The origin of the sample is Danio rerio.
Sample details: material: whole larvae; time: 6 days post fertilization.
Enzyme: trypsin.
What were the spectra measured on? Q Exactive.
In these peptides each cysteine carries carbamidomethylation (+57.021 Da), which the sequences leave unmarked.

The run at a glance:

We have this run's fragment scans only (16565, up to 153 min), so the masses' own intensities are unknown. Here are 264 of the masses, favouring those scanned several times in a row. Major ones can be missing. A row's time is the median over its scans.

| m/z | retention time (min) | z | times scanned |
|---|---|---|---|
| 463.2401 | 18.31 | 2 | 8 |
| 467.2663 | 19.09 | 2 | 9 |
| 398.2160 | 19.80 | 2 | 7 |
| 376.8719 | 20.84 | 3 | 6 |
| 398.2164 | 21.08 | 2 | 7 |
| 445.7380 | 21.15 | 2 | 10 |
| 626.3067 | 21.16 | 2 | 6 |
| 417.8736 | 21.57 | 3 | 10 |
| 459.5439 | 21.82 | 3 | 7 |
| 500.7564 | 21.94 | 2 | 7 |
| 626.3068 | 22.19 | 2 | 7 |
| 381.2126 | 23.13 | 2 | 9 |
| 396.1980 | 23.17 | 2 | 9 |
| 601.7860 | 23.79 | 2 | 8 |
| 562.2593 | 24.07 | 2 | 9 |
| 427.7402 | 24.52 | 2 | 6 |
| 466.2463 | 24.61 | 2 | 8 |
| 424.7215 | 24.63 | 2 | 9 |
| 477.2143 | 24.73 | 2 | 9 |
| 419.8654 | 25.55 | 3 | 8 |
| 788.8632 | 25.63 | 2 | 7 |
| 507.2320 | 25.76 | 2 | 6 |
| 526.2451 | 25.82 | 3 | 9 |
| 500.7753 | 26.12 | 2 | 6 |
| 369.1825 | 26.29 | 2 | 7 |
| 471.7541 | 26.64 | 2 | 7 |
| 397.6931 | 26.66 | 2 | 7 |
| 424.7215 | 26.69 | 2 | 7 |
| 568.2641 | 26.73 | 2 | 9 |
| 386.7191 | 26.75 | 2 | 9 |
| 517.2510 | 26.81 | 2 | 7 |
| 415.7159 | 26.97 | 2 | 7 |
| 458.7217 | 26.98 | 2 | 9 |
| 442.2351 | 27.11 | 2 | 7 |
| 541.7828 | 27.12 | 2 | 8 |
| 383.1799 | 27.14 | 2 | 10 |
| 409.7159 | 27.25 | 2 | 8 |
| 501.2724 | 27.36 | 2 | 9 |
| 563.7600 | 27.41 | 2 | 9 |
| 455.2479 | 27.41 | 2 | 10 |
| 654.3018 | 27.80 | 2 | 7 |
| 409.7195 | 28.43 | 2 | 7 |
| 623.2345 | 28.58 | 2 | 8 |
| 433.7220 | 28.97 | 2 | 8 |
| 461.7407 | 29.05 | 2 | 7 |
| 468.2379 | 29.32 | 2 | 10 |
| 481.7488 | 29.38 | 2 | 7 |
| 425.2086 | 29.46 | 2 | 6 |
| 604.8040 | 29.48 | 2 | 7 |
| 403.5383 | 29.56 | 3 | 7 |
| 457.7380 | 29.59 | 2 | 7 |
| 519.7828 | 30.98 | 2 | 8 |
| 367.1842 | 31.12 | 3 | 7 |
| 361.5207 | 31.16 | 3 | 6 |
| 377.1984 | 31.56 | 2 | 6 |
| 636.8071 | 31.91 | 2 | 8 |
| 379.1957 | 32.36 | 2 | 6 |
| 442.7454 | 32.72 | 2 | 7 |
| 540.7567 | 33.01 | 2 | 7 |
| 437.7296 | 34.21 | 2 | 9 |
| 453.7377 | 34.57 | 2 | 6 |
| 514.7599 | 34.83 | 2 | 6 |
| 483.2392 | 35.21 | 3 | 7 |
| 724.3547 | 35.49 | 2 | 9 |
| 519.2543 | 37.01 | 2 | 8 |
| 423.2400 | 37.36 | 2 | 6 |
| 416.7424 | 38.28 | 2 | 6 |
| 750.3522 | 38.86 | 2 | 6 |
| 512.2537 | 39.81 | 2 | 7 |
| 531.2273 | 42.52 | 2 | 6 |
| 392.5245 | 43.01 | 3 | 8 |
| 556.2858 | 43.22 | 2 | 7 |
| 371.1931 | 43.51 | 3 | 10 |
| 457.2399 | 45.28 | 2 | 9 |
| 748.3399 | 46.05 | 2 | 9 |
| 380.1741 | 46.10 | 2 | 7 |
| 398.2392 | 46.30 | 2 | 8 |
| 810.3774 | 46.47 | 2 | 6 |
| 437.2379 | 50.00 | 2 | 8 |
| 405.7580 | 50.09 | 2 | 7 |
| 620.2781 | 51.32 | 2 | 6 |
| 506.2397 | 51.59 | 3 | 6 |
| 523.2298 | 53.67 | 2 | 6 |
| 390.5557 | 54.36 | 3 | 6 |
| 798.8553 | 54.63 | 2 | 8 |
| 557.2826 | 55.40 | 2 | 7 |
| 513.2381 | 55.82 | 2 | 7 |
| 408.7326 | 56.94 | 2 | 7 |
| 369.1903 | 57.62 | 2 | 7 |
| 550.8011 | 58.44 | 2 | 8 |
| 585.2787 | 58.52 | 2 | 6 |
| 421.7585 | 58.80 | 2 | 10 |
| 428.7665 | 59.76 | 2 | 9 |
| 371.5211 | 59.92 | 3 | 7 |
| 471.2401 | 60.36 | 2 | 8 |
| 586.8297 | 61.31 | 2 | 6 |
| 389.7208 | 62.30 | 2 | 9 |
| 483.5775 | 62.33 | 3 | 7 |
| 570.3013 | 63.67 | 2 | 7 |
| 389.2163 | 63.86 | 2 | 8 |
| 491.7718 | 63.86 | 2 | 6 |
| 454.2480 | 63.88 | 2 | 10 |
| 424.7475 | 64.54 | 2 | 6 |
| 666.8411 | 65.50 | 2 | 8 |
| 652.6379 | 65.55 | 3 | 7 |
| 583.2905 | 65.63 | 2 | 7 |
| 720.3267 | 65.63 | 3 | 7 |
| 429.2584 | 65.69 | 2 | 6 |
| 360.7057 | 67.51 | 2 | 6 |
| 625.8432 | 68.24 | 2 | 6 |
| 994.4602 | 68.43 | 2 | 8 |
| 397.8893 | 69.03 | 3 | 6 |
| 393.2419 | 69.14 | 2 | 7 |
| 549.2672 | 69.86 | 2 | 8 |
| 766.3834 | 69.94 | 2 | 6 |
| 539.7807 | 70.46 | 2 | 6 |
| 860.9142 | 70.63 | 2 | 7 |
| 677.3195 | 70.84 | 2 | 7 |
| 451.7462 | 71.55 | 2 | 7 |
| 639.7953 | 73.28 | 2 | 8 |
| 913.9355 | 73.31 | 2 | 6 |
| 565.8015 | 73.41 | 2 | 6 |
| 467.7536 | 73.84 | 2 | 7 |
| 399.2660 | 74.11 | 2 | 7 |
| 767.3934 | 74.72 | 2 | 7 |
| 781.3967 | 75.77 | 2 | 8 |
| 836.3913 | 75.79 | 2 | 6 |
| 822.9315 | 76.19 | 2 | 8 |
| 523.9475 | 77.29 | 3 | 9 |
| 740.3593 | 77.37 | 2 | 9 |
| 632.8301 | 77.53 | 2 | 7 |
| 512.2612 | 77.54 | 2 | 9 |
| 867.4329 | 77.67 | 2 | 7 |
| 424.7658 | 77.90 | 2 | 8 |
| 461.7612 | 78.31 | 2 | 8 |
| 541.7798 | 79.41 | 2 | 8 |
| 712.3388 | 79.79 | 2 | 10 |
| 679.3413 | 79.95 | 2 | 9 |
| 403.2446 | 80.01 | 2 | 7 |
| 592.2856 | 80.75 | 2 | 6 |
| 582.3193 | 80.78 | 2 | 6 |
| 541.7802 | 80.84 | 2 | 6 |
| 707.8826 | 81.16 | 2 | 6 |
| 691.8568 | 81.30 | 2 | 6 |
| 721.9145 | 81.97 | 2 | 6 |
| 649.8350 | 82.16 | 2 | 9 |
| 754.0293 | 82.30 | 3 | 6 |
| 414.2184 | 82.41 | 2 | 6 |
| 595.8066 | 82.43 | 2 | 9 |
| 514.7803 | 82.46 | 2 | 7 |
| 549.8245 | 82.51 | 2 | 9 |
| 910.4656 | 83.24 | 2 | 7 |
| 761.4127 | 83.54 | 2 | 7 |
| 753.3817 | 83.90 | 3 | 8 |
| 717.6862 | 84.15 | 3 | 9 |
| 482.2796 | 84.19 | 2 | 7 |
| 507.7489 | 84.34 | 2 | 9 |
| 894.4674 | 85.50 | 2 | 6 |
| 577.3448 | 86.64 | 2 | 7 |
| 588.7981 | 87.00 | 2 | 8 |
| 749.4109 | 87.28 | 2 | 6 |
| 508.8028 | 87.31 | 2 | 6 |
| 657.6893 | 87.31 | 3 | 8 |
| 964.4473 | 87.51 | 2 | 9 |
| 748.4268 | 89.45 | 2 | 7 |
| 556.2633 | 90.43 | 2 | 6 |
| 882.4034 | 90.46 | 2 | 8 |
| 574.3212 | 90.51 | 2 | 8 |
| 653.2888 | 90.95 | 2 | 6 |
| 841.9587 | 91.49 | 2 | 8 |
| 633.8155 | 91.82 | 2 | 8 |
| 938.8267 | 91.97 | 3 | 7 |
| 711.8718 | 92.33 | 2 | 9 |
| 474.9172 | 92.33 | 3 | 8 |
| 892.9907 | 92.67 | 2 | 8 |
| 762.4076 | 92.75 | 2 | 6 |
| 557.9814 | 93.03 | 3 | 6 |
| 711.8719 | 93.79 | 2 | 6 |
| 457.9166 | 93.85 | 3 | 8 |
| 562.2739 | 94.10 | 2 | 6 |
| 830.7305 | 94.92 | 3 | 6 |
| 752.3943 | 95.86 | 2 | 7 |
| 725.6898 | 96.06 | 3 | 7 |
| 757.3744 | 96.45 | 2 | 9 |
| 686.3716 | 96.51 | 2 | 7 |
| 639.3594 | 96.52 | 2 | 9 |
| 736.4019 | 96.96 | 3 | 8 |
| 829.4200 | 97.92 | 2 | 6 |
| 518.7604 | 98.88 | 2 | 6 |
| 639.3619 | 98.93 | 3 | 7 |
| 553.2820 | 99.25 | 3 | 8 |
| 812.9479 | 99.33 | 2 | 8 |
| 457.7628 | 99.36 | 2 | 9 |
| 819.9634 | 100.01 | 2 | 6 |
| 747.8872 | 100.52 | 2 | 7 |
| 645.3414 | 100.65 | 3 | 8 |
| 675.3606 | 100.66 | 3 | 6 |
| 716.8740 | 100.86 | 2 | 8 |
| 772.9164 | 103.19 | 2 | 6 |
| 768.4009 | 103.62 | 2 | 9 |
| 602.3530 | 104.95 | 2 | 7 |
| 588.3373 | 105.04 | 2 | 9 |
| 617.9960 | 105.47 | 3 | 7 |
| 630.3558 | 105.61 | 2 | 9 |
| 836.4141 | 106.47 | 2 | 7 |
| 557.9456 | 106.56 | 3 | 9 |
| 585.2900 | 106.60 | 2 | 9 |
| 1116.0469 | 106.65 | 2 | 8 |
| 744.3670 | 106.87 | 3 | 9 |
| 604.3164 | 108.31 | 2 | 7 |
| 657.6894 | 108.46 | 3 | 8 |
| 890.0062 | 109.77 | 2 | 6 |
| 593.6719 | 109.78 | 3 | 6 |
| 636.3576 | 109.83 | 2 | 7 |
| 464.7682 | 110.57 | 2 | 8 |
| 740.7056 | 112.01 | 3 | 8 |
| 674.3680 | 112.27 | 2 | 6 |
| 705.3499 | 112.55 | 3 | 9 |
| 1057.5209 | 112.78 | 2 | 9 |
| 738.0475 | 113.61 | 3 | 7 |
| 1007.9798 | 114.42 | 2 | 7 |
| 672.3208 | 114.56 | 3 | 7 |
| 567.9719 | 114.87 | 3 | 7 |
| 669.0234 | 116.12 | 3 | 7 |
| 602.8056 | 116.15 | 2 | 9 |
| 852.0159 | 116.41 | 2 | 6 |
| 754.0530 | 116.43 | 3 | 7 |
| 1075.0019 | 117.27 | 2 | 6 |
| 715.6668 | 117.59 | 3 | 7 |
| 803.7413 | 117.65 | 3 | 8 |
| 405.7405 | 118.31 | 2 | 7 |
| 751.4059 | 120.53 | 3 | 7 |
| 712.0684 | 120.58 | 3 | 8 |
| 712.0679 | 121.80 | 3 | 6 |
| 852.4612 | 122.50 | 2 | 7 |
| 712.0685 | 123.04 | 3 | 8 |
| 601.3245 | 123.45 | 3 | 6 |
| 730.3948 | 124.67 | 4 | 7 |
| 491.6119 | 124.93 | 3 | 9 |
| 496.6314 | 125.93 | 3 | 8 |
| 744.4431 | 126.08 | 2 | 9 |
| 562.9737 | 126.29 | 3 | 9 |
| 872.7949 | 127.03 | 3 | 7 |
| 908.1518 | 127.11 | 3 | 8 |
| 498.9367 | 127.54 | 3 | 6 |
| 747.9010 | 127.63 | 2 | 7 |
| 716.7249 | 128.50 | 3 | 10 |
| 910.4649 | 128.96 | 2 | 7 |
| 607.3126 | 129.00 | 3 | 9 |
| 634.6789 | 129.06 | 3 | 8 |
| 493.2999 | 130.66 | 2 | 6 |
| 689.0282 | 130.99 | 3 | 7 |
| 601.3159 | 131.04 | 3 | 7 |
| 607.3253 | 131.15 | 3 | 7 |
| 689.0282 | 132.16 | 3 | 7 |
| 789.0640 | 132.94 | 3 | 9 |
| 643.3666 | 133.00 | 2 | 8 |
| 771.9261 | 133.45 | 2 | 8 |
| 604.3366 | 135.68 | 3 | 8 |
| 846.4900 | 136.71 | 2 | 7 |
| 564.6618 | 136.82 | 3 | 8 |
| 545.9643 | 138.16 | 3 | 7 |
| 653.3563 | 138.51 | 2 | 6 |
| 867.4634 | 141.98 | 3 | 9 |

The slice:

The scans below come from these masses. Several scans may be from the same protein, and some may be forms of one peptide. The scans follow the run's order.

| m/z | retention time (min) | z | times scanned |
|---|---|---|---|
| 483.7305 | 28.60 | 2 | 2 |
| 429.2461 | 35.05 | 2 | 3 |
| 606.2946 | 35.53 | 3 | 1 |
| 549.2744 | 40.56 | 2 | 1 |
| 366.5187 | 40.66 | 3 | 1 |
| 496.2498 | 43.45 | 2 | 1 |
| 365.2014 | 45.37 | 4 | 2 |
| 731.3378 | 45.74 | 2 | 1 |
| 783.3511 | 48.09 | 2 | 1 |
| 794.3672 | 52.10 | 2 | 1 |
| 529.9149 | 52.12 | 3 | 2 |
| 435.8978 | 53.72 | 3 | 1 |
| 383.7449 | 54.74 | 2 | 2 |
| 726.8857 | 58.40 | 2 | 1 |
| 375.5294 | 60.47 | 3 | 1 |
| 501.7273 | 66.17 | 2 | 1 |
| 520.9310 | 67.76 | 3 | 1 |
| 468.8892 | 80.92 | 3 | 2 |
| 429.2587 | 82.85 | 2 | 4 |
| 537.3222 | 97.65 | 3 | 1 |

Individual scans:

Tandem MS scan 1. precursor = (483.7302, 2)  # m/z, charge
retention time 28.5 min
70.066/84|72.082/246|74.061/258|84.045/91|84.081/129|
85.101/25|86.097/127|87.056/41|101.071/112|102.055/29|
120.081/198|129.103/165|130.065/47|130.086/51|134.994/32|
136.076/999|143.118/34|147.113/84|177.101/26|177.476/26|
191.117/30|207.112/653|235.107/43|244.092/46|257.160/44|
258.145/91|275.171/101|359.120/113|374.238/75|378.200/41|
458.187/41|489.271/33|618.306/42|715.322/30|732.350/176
Fragment annotation: y1+ (147.113); y2+ (275.171); y3+ (374.238); y4+ (489.271); y5+ (618.306); y6+ (732.350); b2+ (235.107); y1-H2O+ (129.103); y1-NH3+ (130.086); y2-H2O+ (257.160); y2-NH3+ (258.145); y6-NH3+ (715.322); a2+ (207.112); internal NE (244.092); internal NED (359.120); internal NEDV (458.187); immonium V (72.082); immonium E-H2O (84.045); immonium K-NH3 (84.081); immonium N (87.056); immonium Q (101.071); immonium E (102.055); immonium Y (136.076)
Best candidate: AYNEDVQK
Conf.: near certain, 99%
Protein: Sodium/potassium-transporting ATPase subunit beta (atp1b1a, Q6NYH5)

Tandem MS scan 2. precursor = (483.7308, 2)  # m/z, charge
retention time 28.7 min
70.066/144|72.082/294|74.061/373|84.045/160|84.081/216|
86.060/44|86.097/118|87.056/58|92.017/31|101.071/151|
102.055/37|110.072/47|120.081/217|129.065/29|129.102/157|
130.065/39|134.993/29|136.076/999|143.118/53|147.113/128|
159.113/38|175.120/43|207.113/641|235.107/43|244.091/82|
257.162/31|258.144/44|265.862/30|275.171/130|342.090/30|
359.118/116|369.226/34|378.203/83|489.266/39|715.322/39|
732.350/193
Same precursor as scan 1 and at about the same time. Shared peaks include that scan's b2+, y1+, y2+, y4+ and y6+.
Fragment annotation: y1+ (147.113); y2+ (275.171); y4+ (489.266); y6+ (732.350); b2+ (235.107); y1-H2O+ (129.102); y2-H2O+ (257.162); y2-NH3+ (258.144); y6-NH3+ (715.322); a2+ (207.113); internal NE (244.091); internal NED (359.118); immonium V (72.082); immonium E-H2O (84.045); immonium K-NH3 (84.081); immonium N (87.056); immonium Q (101.071); immonium E (102.055); immonium Y (136.076)
Best candidate: AYNEDVQK
Conf.: very likely, 95%
Protein: Sodium/potassium-transporting ATPase subunit beta (atp1b1a, Q6NYH5)

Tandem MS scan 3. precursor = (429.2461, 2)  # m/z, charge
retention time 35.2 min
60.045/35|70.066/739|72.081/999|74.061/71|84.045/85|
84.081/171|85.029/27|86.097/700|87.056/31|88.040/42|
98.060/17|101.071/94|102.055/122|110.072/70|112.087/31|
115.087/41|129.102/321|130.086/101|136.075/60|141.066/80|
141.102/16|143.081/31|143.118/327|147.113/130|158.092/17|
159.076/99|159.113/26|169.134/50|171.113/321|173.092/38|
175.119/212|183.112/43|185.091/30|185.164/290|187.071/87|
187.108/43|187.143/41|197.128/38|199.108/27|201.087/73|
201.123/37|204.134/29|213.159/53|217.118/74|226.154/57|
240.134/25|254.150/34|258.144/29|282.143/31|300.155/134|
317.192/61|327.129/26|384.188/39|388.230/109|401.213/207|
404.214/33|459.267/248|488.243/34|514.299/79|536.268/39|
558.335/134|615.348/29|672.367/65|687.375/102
Fragment annotation: y1+ (175.119); y3+ (317.192); y4+ (388.230); y5+ (459.267); y6+ (558.335); y7+ (687.375); b2+ (171.113); b3+ (300.155); y1-NH3+ (158.092); b3-H2O+ (282.143); a2+ (143.118); immonium V (72.081); immonium E-H2O (84.045); immonium E (102.055); immonium R-NH3 (112.087)
Best candidate: VAEVAAAAR
Conf.: near certain, 99%
Protein: Matrilin-4 isoform X1 (matn4, A0AC58JRA4)

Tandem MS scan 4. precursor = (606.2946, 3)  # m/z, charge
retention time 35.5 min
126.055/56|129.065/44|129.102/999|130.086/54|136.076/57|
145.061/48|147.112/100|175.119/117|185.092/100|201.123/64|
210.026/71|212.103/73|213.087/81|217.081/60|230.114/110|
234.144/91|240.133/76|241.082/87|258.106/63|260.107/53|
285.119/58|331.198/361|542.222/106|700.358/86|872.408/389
Fragment annotation: y1+ (147.112); y2+ (234.144); y3+ (331.198); y9+ (872.408); b2+ (258.106); y1-H2O+ (129.102); y1-NH3+ (130.086); b2-NH3+ (241.082); b6-H2O+ (542.222); a2+ (230.114)
Best candidate: QESGSAGSIKPSGGQDPSK
Conf.: very likely, 90%
Protein: Pcp4a (pcp4a, Q45NF8)

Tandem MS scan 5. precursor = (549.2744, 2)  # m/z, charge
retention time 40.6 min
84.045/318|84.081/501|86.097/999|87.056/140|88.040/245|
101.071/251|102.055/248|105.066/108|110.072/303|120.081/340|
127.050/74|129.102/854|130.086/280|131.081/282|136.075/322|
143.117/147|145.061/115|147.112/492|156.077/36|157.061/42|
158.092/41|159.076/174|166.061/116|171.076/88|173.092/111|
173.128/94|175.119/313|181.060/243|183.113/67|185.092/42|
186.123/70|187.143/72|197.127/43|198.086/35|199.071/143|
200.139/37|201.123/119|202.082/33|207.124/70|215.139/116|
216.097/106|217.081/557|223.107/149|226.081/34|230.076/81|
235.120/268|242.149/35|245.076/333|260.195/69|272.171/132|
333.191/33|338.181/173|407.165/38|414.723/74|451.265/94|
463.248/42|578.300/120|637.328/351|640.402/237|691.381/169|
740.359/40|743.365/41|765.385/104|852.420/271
Fragment annotation: y1+ (147.112); y5+ (578.300); y6+ (691.381); y7++ (414.723); y8++ (463.248); b4+ (407.165); y1-H2O+ (129.102); y1-NH3+ (130.086); a2+ (145.061); immonium K-NH3 (84.081); immonium L/I (86.097); immonium D (88.040); immonium H (110.072)
Best candidate: GDPHIACTVK
Conf.: near certain, 99%
Protein: Sodium/potassium-transporting ATPase subunit beta (atp1b3b, Q9DGI4)

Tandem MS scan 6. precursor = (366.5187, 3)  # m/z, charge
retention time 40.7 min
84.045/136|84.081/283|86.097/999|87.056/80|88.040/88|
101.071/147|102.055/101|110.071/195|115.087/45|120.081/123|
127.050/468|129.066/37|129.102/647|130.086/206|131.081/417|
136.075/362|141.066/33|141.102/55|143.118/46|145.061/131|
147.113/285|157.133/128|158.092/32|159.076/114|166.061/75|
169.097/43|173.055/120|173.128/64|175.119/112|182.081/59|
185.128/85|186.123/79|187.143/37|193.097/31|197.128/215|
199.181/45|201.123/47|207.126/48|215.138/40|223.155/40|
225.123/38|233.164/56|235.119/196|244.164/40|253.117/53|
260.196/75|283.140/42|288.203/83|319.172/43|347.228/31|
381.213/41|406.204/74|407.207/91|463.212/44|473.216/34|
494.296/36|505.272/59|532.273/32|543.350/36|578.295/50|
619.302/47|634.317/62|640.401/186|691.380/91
The same neutral mass as scan 5, at another charge and at about the same time. The peaks in common include scan 5's y1+, y5+ and y6+.
Fragment annotation: y1+ (147.113); y3+ (347.228); y5+ (578.295); y6+ (691.380); b2+ (173.055); y1-H2O+ (129.102); y1-NH3+ (130.086); a2+ (145.061); immonium K-NH3 (84.081); immonium L/I (86.097); immonium D (88.040); immonium H (110.071)
Best candidate: GDPHIACTVK
Conf.: near certain, 99%
Protein: Sodium/potassium-transporting ATPase subunit beta (atp1b3b, Q9DGI4)

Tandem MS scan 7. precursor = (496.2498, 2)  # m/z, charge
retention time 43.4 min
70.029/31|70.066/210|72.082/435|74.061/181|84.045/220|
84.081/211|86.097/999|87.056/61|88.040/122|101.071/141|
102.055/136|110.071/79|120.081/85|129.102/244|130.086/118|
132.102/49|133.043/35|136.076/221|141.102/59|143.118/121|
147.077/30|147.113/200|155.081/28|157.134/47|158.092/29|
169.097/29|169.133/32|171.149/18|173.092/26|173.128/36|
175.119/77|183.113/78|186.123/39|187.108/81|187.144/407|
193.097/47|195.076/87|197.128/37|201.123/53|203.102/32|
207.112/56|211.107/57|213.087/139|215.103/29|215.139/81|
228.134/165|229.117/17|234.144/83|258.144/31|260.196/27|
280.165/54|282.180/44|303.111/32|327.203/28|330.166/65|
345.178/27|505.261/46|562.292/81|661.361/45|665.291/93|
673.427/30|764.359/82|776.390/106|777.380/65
Fragment annotation: y1+ (147.113); y2+ (234.144); y5+ (505.261); y6+ (665.291); y7+ (764.359); b2+ (228.134); b3+ (327.203); y1-H2O+ (129.102); y1-NH3+ (130.086); y3-H2O+ (345.178); b2-NH3+ (211.107); internal CAA (303.111); immonium V (72.082); immonium E-H2O (84.045); immonium K-NH3 (84.081); immonium L/I (86.097); immonium N (87.056); immonium E (102.055); immonium C(cam) (133.043)
Best candidate: LNVCAAESK
Conf.: near certain, 99%
Protein: Matrilin-4 isoform X1 (matn4, A0AC58JRA4)

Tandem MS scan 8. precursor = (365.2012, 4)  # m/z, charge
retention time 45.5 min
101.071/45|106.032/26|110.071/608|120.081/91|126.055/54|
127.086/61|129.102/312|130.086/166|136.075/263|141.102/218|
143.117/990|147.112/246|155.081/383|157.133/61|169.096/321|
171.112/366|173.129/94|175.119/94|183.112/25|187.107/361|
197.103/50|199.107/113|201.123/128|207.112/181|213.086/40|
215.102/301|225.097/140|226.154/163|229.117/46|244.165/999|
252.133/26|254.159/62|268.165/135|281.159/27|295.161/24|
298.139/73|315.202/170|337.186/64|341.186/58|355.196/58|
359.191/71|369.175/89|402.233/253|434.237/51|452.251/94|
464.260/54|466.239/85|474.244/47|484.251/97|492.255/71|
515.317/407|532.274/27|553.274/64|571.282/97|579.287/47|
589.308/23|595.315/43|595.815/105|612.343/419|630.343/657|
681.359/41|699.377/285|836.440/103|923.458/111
Fragment annotation: y1+ (147.112); y3+ (359.191); y5+ (612.343); y6+ (699.377); y7+ (836.440); y8+ (923.458); y11++ (595.815); b2+ (171.112); b3+ (268.165); y1-H2O+ (129.102); y1-NH3+ (130.086); y5-NH3+ (595.315); y6-H2O+ (681.359); a2+ (143.117); internal PPG (252.133); internal PGLS (355.196); internal PPGLS (452.251); internal PRPD (466.239); internal PGLSH (492.255); internal PGLSHS (579.287); internal PPGLSH (589.308); immonium H (110.071)
Best candidate: VAPPGLSHSPRPDK
Conf.: near certain, 98%
Protein: Sodium/potassium-transporting ATPase subunit beta (atp1b1a, Q6NYH5)

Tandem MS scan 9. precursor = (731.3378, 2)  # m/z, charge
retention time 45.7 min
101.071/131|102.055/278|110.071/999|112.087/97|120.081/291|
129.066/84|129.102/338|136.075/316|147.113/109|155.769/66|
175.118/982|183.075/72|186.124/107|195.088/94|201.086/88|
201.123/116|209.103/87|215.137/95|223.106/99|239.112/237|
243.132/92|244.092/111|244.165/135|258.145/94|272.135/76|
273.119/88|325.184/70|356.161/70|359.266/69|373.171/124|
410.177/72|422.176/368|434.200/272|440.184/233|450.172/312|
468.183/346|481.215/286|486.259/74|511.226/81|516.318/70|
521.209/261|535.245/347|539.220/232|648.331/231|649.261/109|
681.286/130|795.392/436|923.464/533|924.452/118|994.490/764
Fragment annotation: y1+ (175.118); y4+ (434.200); y5+ (535.245); y6+ (648.331); y7+ (795.392); y8+ (923.464); y9+ (994.490); b5+ (468.183); b6+ (539.220); y2-H2O+ (272.135); y2-NH3+ (273.119); b5-H2O+ (450.172); b6-H2O+ (521.209); b7-H2O+ (649.261); a1+ (102.055); a6+ (511.226); internal GH (195.088); internal HA (209.103); internal IT (215.137); immonium Q (101.071); immonium H (110.071); immonium R-NH3 (112.087); immonium F (120.081)
Best candidate: EGSGHAQFITGSDR
Conf.: near certain, 99%
Protein: Zgc:92481 (vwa5a, Q66HV5)

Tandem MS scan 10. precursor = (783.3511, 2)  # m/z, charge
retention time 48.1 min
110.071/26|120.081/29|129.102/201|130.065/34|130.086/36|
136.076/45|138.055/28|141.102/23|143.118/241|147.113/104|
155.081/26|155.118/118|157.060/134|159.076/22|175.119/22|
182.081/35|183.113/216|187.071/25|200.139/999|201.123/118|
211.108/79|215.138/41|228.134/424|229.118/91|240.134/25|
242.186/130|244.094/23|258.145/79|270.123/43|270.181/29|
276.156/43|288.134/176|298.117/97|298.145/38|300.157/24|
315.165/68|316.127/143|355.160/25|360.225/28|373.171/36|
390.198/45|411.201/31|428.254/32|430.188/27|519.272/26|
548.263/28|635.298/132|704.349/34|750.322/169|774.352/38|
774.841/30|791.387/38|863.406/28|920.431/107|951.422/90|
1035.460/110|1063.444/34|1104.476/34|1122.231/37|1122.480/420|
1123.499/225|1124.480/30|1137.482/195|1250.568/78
Fragment annotation: y1+ (147.113); y2+ (276.156); y4+ (519.272); y6+ (704.349); y7+ (791.387); y8+ (951.422); y10+ (1137.482); y11+ (1250.568); b2+ (316.127); y1-H2O+ (129.102); y1-NH3+ (130.086); y2-H2O+ (258.145); y3-H2O+ (373.171); y9-NH3+ (1063.444); b2-H2O+ (298.117); b3-H2O+ (411.201); a2+ (288.134); prec-H2O++ (774.352); prec-NH3++ (774.841); internal LGE (300.157)
Best candidate: EWLGECSGQKDEK
Conf.: near certain, 99%
Protein: Sodium/potassium-transporting ATPase subunit beta (atp1b1a, Q6NYH5)

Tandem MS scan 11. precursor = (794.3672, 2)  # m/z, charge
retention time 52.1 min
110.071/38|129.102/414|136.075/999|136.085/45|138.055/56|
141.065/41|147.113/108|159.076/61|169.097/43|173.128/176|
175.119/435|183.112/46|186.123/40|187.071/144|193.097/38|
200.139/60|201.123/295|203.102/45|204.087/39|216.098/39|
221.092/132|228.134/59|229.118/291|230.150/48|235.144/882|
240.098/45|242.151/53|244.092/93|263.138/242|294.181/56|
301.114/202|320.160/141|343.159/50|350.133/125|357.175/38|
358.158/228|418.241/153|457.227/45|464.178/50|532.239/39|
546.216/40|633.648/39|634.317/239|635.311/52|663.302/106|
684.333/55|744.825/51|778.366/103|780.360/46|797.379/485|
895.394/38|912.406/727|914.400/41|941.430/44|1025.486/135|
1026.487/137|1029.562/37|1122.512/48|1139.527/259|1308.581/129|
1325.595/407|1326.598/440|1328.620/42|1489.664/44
Fragment annotation: y1+ (175.119); y3+ (418.241); y5+ (634.317); y6+ (797.379); y7+ (912.406); y8+ (1025.486); y9+ (1139.527); y11+ (1325.595); y11++ (663.302); b2+ (263.138); b3+ (320.160); y9-NH3+ (1122.512); y11-NH3+ (1308.581); b5-NH3+ (546.216); a2+ (235.144); internal GE-CO (159.076); internal GE (187.071); internal YG-CO (193.097); internal NI-CO (200.139); internal ID-CO (201.123); internal EN-CO (216.098); internal YG (221.092); internal NI (228.134); internal ID (229.118); internal EN (244.092); internal GEN (301.114); internal NID (343.159); internal YGE (350.133); internal ENI (357.175); internal YGEN (464.178); immonium Y (136.075); y8+ isotope (1026.487); y11+ isotope (1326.598)
Best candidate: VYGENIDYSEKDR
Conf.: near certain, 99%
Protein: Sodium/potassium-transporting ATPase subunit beta (atp1b1a, Q6NYH5)

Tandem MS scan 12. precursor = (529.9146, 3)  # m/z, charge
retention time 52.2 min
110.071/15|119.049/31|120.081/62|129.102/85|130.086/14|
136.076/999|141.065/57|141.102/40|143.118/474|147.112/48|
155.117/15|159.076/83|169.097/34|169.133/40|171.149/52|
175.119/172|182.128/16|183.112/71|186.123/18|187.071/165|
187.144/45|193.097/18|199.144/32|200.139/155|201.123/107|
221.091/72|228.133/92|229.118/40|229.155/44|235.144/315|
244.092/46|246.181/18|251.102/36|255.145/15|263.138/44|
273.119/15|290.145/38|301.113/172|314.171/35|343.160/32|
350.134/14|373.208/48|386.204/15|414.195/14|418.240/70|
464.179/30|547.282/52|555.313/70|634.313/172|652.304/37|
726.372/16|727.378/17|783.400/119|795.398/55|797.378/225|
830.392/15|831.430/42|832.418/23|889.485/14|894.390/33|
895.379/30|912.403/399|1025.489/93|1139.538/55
The same neutral mass as scan 11, in a different charge state and at about the same time. The peaks in common include that scan's b2+, y1+, y3+, y5+, y6+, y7+, y8+ and y9+.
Fragment annotation: y1+ (175.119); y2+ (290.145); y3+ (418.240); y4+ (547.282); y5+ (634.313); y6+ (797.378); y7+ (912.403); y8+ (1025.489); y9+ (1139.538); b2+ (263.138); y2-NH3+ (273.119); y7-H2O+ (894.390); y7-NH3+ (895.379); a2+ (235.144); internal GE-CO (159.076); internal GE (187.071); internal YG-CO (193.097); internal NI-CO (200.139); internal ID-CO (201.123); internal YG (221.091); internal NI (228.133); internal ID (229.118); internal EN (244.092); internal YS (251.102); internal GEN (301.113); internal NID (343.160); internal YGE (350.134); internal GENI (414.195); internal YGEN (464.179); immonium Y (136.076)
Best candidate: VYGENIDYSEKDR
Conf.: near certain, 99%
Protein: Sodium/potassium-transporting ATPase subunit beta (atp1b1a, Q6NYH5)

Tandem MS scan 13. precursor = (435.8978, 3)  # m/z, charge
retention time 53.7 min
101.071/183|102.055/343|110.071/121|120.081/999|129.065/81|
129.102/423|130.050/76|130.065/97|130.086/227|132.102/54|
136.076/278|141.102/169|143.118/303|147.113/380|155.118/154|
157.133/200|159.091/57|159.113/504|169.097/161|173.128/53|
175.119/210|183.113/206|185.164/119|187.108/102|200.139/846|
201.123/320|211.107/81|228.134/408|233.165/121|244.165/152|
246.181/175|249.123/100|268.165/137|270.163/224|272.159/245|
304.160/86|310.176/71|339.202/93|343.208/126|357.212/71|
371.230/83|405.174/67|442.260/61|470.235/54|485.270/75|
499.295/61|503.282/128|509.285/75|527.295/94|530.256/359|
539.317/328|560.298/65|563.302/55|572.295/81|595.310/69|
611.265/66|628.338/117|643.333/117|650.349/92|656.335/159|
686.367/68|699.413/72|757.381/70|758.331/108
Fragment annotation: y1+ (147.113); y2+ (246.181); y4+ (503.282); y5+ (650.349); y9++ (560.298); b2+ (187.108); b3+ (343.208); b5+ (527.295); b6+ (656.335); y1-H2O+ (129.102); y1-NH3+ (130.086); y3-NH3+ (357.212); y4-H2O+ (485.270); b2-H2O+ (169.097); b5-H2O+ (509.285); a2+ (159.113); a5+ (499.295); a6+ (628.338); internal FEQ (405.174); internal RPSE (470.235); immonium Q (101.071); immonium E (102.055); immonium F (120.081)
Best candidate: SVRPSEFEQVK
Conf.: near certain, 99%
Protein: a variant or close relative of Matrilin-4 isoform X1 (matn4, A0AC58JRA4)

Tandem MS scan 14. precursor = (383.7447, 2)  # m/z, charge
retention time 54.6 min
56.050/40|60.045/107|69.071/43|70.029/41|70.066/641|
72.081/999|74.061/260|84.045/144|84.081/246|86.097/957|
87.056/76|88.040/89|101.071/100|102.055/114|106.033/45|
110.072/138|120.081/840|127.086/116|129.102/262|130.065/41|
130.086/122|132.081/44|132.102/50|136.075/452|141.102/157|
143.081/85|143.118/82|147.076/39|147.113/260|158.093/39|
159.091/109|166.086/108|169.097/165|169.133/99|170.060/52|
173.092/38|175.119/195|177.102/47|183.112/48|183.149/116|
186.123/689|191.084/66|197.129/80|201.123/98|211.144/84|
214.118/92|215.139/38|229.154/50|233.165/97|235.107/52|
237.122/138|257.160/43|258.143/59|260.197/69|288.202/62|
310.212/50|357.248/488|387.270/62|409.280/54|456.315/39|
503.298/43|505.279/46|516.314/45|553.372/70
Fragment annotation: y1+ (147.113); y2+ (260.197); y3+ (357.248); y4+ (456.315); y5+ (553.372); b2+ (214.118); y1-H2O+ (129.102); y1-NH3+ (130.086); a1+ (87.056); a2+ (186.123); internal VP-CO (169.133); internal PL-CO (183.149); internal VP (197.129); internal PL (211.144); internal VPL (310.212); immonium P (70.066); immonium V (72.081); immonium K-NH3 (84.081); immonium L/I (86.097)
Best candidate: NVPVPLK
Conf.: very likely, 95%
Protein: Zgc:92481 (vwa5a, Q66HV5)

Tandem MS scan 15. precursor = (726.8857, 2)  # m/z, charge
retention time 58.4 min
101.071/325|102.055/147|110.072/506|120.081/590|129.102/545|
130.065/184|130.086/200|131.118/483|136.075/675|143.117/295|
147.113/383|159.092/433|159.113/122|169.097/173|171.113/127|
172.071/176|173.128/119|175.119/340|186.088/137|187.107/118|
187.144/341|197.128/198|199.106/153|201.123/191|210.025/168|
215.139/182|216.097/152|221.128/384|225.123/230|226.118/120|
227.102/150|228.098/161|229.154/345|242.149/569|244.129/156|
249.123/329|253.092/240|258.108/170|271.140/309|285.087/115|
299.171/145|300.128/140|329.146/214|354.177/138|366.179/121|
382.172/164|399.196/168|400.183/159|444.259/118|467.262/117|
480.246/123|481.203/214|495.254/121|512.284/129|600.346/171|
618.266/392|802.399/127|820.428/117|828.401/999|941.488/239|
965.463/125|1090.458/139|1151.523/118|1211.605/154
Fragment annotation: y1+ (147.113); y4+ (481.203); y5+ (618.266); y6++ (366.179); y7+ (828.401); y8+ (941.488); y11+ (1211.605); b2+ (242.149); b3+ (299.171); b5+ (512.284); y1-H2O+ (129.102); y1-NH3+ (130.086); b2-NH3+ (225.123); b5-NH3+ (495.254); internal GNV (271.140); internal QGN (300.128); internal QGNV (399.196); immonium Q (101.071); immonium H (110.072)
Best candidate: LQGNVIPIHCSSK
Conf.: near certain, 99%
Protein: Sodium/potassium-transporting ATPase subunit beta (atp1b1a, Q6NYH5)

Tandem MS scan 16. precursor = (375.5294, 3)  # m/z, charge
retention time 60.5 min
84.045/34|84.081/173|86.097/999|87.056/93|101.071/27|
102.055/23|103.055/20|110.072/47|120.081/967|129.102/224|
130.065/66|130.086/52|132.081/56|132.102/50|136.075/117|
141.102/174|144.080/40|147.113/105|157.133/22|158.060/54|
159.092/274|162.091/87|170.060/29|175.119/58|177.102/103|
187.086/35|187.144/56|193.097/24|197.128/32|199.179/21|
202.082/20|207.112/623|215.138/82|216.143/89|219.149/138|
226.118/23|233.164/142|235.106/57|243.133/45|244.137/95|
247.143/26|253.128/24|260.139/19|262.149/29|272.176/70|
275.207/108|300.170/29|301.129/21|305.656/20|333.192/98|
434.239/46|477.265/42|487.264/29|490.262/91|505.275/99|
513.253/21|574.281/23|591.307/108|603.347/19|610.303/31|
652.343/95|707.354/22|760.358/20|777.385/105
Fragment annotation: y1+ (147.113); y2+ (275.207); y4+ (477.265); y5+ (591.307); y6+ (777.385); b2+ (235.106); y1-H2O+ (129.102); y1-NH3+ (130.086); y5-NH3+ (574.281); y6-NH3+ (760.358); a2+ (207.112); internal NS (202.082); internal IW-CO (272.176); internal IW (300.170); internal WN (301.129); immonium K-NH3 (84.081); immonium L/I (86.097); immonium N (87.056); immonium F (120.081); immonium W (159.092)
Best candidate: SFIWNSDKK
Conf.: near certain, 99%
Protein: Sodium/potassium-transporting ATPase subunit beta (atp1b1a, Q6NYH5)

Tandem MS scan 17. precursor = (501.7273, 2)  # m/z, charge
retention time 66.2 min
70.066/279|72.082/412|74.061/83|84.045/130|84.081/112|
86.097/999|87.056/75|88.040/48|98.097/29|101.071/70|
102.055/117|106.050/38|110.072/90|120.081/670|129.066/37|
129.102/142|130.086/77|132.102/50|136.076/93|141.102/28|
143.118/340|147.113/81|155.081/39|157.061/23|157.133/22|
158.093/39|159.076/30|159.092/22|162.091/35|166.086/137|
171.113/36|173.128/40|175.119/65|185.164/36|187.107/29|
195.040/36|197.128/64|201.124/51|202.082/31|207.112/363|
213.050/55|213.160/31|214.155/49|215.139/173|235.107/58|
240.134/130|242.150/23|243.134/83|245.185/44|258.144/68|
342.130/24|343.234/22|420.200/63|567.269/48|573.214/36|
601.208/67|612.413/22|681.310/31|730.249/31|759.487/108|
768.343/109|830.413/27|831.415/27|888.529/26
Fragment annotation: y1+ (175.119); y4+ (420.200); y5+ (567.269); y6+ (681.310); y7+ (768.343); b2+ (235.107); y1-NH3+ (158.093); a2+ (207.112); immonium N (87.056); immonium F (120.081)
Best candidate: SFSNFGGMR
Conf.: near certain, 99%
Protein: Crystallin, gamma M2d12 (crygm2d12, A7E2K7)

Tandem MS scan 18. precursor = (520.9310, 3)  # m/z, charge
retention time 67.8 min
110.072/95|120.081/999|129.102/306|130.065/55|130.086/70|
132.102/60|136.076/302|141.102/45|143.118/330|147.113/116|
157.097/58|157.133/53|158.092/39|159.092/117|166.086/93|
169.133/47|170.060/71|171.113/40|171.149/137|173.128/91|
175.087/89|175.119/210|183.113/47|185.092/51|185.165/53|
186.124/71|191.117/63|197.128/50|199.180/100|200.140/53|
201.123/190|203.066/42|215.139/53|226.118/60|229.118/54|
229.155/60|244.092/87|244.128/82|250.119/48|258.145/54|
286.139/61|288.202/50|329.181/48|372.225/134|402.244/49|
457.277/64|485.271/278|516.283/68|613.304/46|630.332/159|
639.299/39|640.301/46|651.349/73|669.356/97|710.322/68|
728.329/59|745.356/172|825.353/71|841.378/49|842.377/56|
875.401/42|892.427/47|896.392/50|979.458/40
Fragment annotation: y1+ (175.119); y2+ (288.202); y3+ (402.244); y4+ (516.283); y5+ (630.332); y6+ (745.356); y7+ (892.427); y8+ (979.458); b2+ (186.124); b5+ (485.271); b7+ (669.356); y1-NH3+ (158.092); y5-NH3+ (613.304); y6-NH3+ (728.329); y7-NH3+ (875.401); b7-H2O+ (651.349); a5+ (457.277); internal GEG (244.092); immonium F (120.081)
Best candidate: KGEGLPSFDNNNIR
Conf.: near certain, 99%
Protein: DnaJ homolog subfamily B member 11 (dnajb11, Q6NYZ0)

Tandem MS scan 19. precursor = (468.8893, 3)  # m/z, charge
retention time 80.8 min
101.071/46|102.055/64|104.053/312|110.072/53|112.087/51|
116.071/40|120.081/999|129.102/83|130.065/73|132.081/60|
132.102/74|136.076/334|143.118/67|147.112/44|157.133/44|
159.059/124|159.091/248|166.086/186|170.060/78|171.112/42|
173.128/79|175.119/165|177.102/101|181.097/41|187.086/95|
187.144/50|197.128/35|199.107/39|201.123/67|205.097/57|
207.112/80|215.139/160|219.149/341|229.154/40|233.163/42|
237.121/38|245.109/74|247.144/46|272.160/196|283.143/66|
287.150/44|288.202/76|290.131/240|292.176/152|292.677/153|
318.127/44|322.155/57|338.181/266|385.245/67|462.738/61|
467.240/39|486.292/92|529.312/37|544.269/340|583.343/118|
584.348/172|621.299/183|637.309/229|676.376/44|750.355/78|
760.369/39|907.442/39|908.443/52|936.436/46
Fragment annotation: y1+ (175.119); y2+ (338.181); y5+ (621.299); y7++ (462.738); y8++ (544.269); y9++ (637.309); b2+ (318.127); y6-NH3+ (760.369); y7-NH3+ (907.442); a2+ (290.131); internal YFR (467.240); immonium E (102.055); immonium M (104.053); immonium R-NH3 (112.087); immonium F (120.081); immonium Y (136.076); immonium W (159.091)
Best candidate: MWYFRPGEYR
Conf.: near certain, 99%
Protein: Crystallin, gamma M2d12 (crygm2d12, A7E2K7)

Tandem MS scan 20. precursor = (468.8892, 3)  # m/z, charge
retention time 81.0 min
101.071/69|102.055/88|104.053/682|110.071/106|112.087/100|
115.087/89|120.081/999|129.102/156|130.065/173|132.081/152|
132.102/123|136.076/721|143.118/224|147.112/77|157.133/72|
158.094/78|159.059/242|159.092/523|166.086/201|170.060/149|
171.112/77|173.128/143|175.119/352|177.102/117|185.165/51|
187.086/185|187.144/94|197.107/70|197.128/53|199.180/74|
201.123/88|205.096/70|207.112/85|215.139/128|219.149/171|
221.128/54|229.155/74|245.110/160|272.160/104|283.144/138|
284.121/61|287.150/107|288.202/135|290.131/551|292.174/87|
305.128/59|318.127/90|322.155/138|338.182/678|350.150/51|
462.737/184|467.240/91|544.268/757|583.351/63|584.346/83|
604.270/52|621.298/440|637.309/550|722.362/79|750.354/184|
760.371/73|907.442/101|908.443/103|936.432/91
The same precursor as scan 19 and at about the same time. Shared peaks include that scan's b2+, y1+, y2+, y5+, y7++, y8++ and y9++.
Fragment annotation: y1+ (175.119); y2+ (338.182); y5+ (621.298); y7++ (462.737); y8++ (544.268); y9++ (637.309); b2+ (318.127); y1-NH3+ (158.094); y5-NH3+ (604.270); y6-NH3+ (760.371); y7-NH3+ (907.442); a2+ (290.131); internal PGE (284.121); internal WY-CO (322.155); internal WY (350.150); internal YFR (467.240); immonium E (102.055); immonium M (104.053); immonium R-NH3 (112.087); immonium F (120.081); immonium Y (136.076); immonium W (159.092); y7-NH3+ isotope (908.443)
Best candidate: MWYFRPGEYR
Conf.: near certain, 99%
Protein: Crystallin, gamma M2d12 (crygm2d12, A7E2K7)

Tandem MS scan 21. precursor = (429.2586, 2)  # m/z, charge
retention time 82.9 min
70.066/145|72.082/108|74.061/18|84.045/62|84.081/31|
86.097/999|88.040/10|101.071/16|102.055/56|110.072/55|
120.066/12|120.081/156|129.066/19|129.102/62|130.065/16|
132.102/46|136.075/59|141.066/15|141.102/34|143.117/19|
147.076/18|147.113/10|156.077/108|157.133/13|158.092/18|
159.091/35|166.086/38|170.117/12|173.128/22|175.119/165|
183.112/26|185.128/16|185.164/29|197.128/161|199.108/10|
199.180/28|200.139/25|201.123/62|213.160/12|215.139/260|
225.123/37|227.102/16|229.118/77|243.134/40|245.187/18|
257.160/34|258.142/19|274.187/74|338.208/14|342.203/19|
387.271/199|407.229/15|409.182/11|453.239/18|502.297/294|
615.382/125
Fragment annotation: y1+ (175.119); y2+ (274.187); y3+ (387.271); y4+ (502.297); y5+ (615.382); b2+ (243.134); y1-NH3+ (158.092); y2-NH3+ (257.160); b2-H2O+ (225.123); b3-H2O+ (338.208); b4-H2O+ (453.239); a1+ (102.055); a2+ (215.139); internal LV-CO (185.164); internal LD-CO (201.123); internal LV (213.160); internal LD (229.118); internal LLD (342.203); immonium V (72.082); immonium E-H2O (84.045); immonium L/I (86.097); immonium D (88.040)
Best candidate: ELLDLVR
Conf.: very likely, 90%
Protein: Zgc:92481 (vwa5a, Q66HV5)

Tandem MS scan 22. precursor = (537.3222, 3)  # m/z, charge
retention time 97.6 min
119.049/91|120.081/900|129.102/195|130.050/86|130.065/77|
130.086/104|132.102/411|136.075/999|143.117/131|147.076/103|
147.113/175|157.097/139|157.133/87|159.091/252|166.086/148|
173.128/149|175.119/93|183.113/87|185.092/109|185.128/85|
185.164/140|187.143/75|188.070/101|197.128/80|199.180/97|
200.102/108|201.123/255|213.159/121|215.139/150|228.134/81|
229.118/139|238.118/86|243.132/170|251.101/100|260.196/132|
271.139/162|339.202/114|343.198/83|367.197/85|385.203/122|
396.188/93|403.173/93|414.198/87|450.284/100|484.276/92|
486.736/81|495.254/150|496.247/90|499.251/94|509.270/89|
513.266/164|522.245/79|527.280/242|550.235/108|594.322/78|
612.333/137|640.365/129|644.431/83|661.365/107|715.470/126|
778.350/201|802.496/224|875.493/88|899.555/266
Fragment annotation: y1+ (147.113); y2+ (260.196); y3++ (187.143); y6+ (644.431); y7+ (715.470); y8+ (802.496); y9+ (899.555); y9++ (450.284); b2+ (200.102); b3+ (271.139); b5+ (513.266); b6+ (612.333); y1-H2O+ (129.102); y1-NH3+ (130.086); b4-NH3+ (367.197); b5-H2O+ (495.254); b6-H2O+ (594.322); internal ASAL (343.198); internal PSASA (414.198); internal PSASAL (527.280)
Best candidate: QAAIEVVPSASALIIK
Conf.: near certain, 99%
Protein: Large ribosomal subunit protein uL11 (rpl12, Q7ZUG1)

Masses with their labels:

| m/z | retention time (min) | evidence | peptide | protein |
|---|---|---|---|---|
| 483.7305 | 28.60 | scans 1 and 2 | AYNEDVQK | atp1b1a |
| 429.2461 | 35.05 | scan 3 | VAEVAAAAR | matn4 |
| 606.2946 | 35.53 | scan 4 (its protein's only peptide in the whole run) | QESGSAGSIKPSGGQDPSK | pcp4a (rests on one peptide) |
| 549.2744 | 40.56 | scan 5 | GDPHIACTVK | atp1b3b |
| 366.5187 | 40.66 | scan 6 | GDPHIACTVK | atp1b3b |
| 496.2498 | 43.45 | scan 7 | LNVCAAESK | matn4 |
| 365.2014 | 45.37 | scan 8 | VAPPGLSHSPRPDK | atp1b1a |
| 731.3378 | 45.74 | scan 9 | EGSGHAQFITGSDR | vwa5a |
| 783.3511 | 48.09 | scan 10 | EWLGECSGQKDEK | atp1b1a |
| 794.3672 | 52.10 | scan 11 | VYGENIDYSEKDR | atp1b1a |
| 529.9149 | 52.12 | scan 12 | VYGENIDYSEKDR | atp1b1a |
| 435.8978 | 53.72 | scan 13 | SVRPSEFEQVK | a variant or close relative of matn4 |
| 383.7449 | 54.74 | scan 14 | NVPVPLK | vwa5a |
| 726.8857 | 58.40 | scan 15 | LQGNVIPIHCSSK | atp1b1a |
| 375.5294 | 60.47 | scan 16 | SFIWNSDKK | atp1b1a |
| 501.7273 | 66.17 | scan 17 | SFSNFGGMR | crygm2d12 |
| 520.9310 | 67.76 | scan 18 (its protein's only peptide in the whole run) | KGEGLPSFDNNNIR | dnajb11 (rests on one peptide) |
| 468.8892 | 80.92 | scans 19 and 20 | MWYFRPGEYR | crygm2d12 |
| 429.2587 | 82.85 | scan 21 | ELLDLVR | vwa5a |
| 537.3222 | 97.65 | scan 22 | QAAIEVVPSASALIIK | rpl12 |

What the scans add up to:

- Scans 1, 2, 8, 10, 11, 12, 15 and 16: 6 peptides of Sodium/potassium-transporting ATPase subunit beta (atp1b1a, Q6NYH5). These scans cover residues 13-21, 71-84, 110-117, 153-165, 207-219 and 279-291 of its 306 residues.
- Scans 3, 7 and 13: 3 peptides of Matrilin-4 isoform X1 (matn4, A0AC58JRA4) or of its close relatives.
- Scans 9, 14 and 21: 3 peptides of Zgc:92481 (vwa5a, Q66HV5). These scans cover residues 12-18, 399-405 and 433-446 of its 804 residues.
- Scans 17, 19 and 20: 2 peptides of Crystallin, gamma M2d12 (crygm2d12, A7E2K7). These scans cover residues 143-161 of its 173 residues.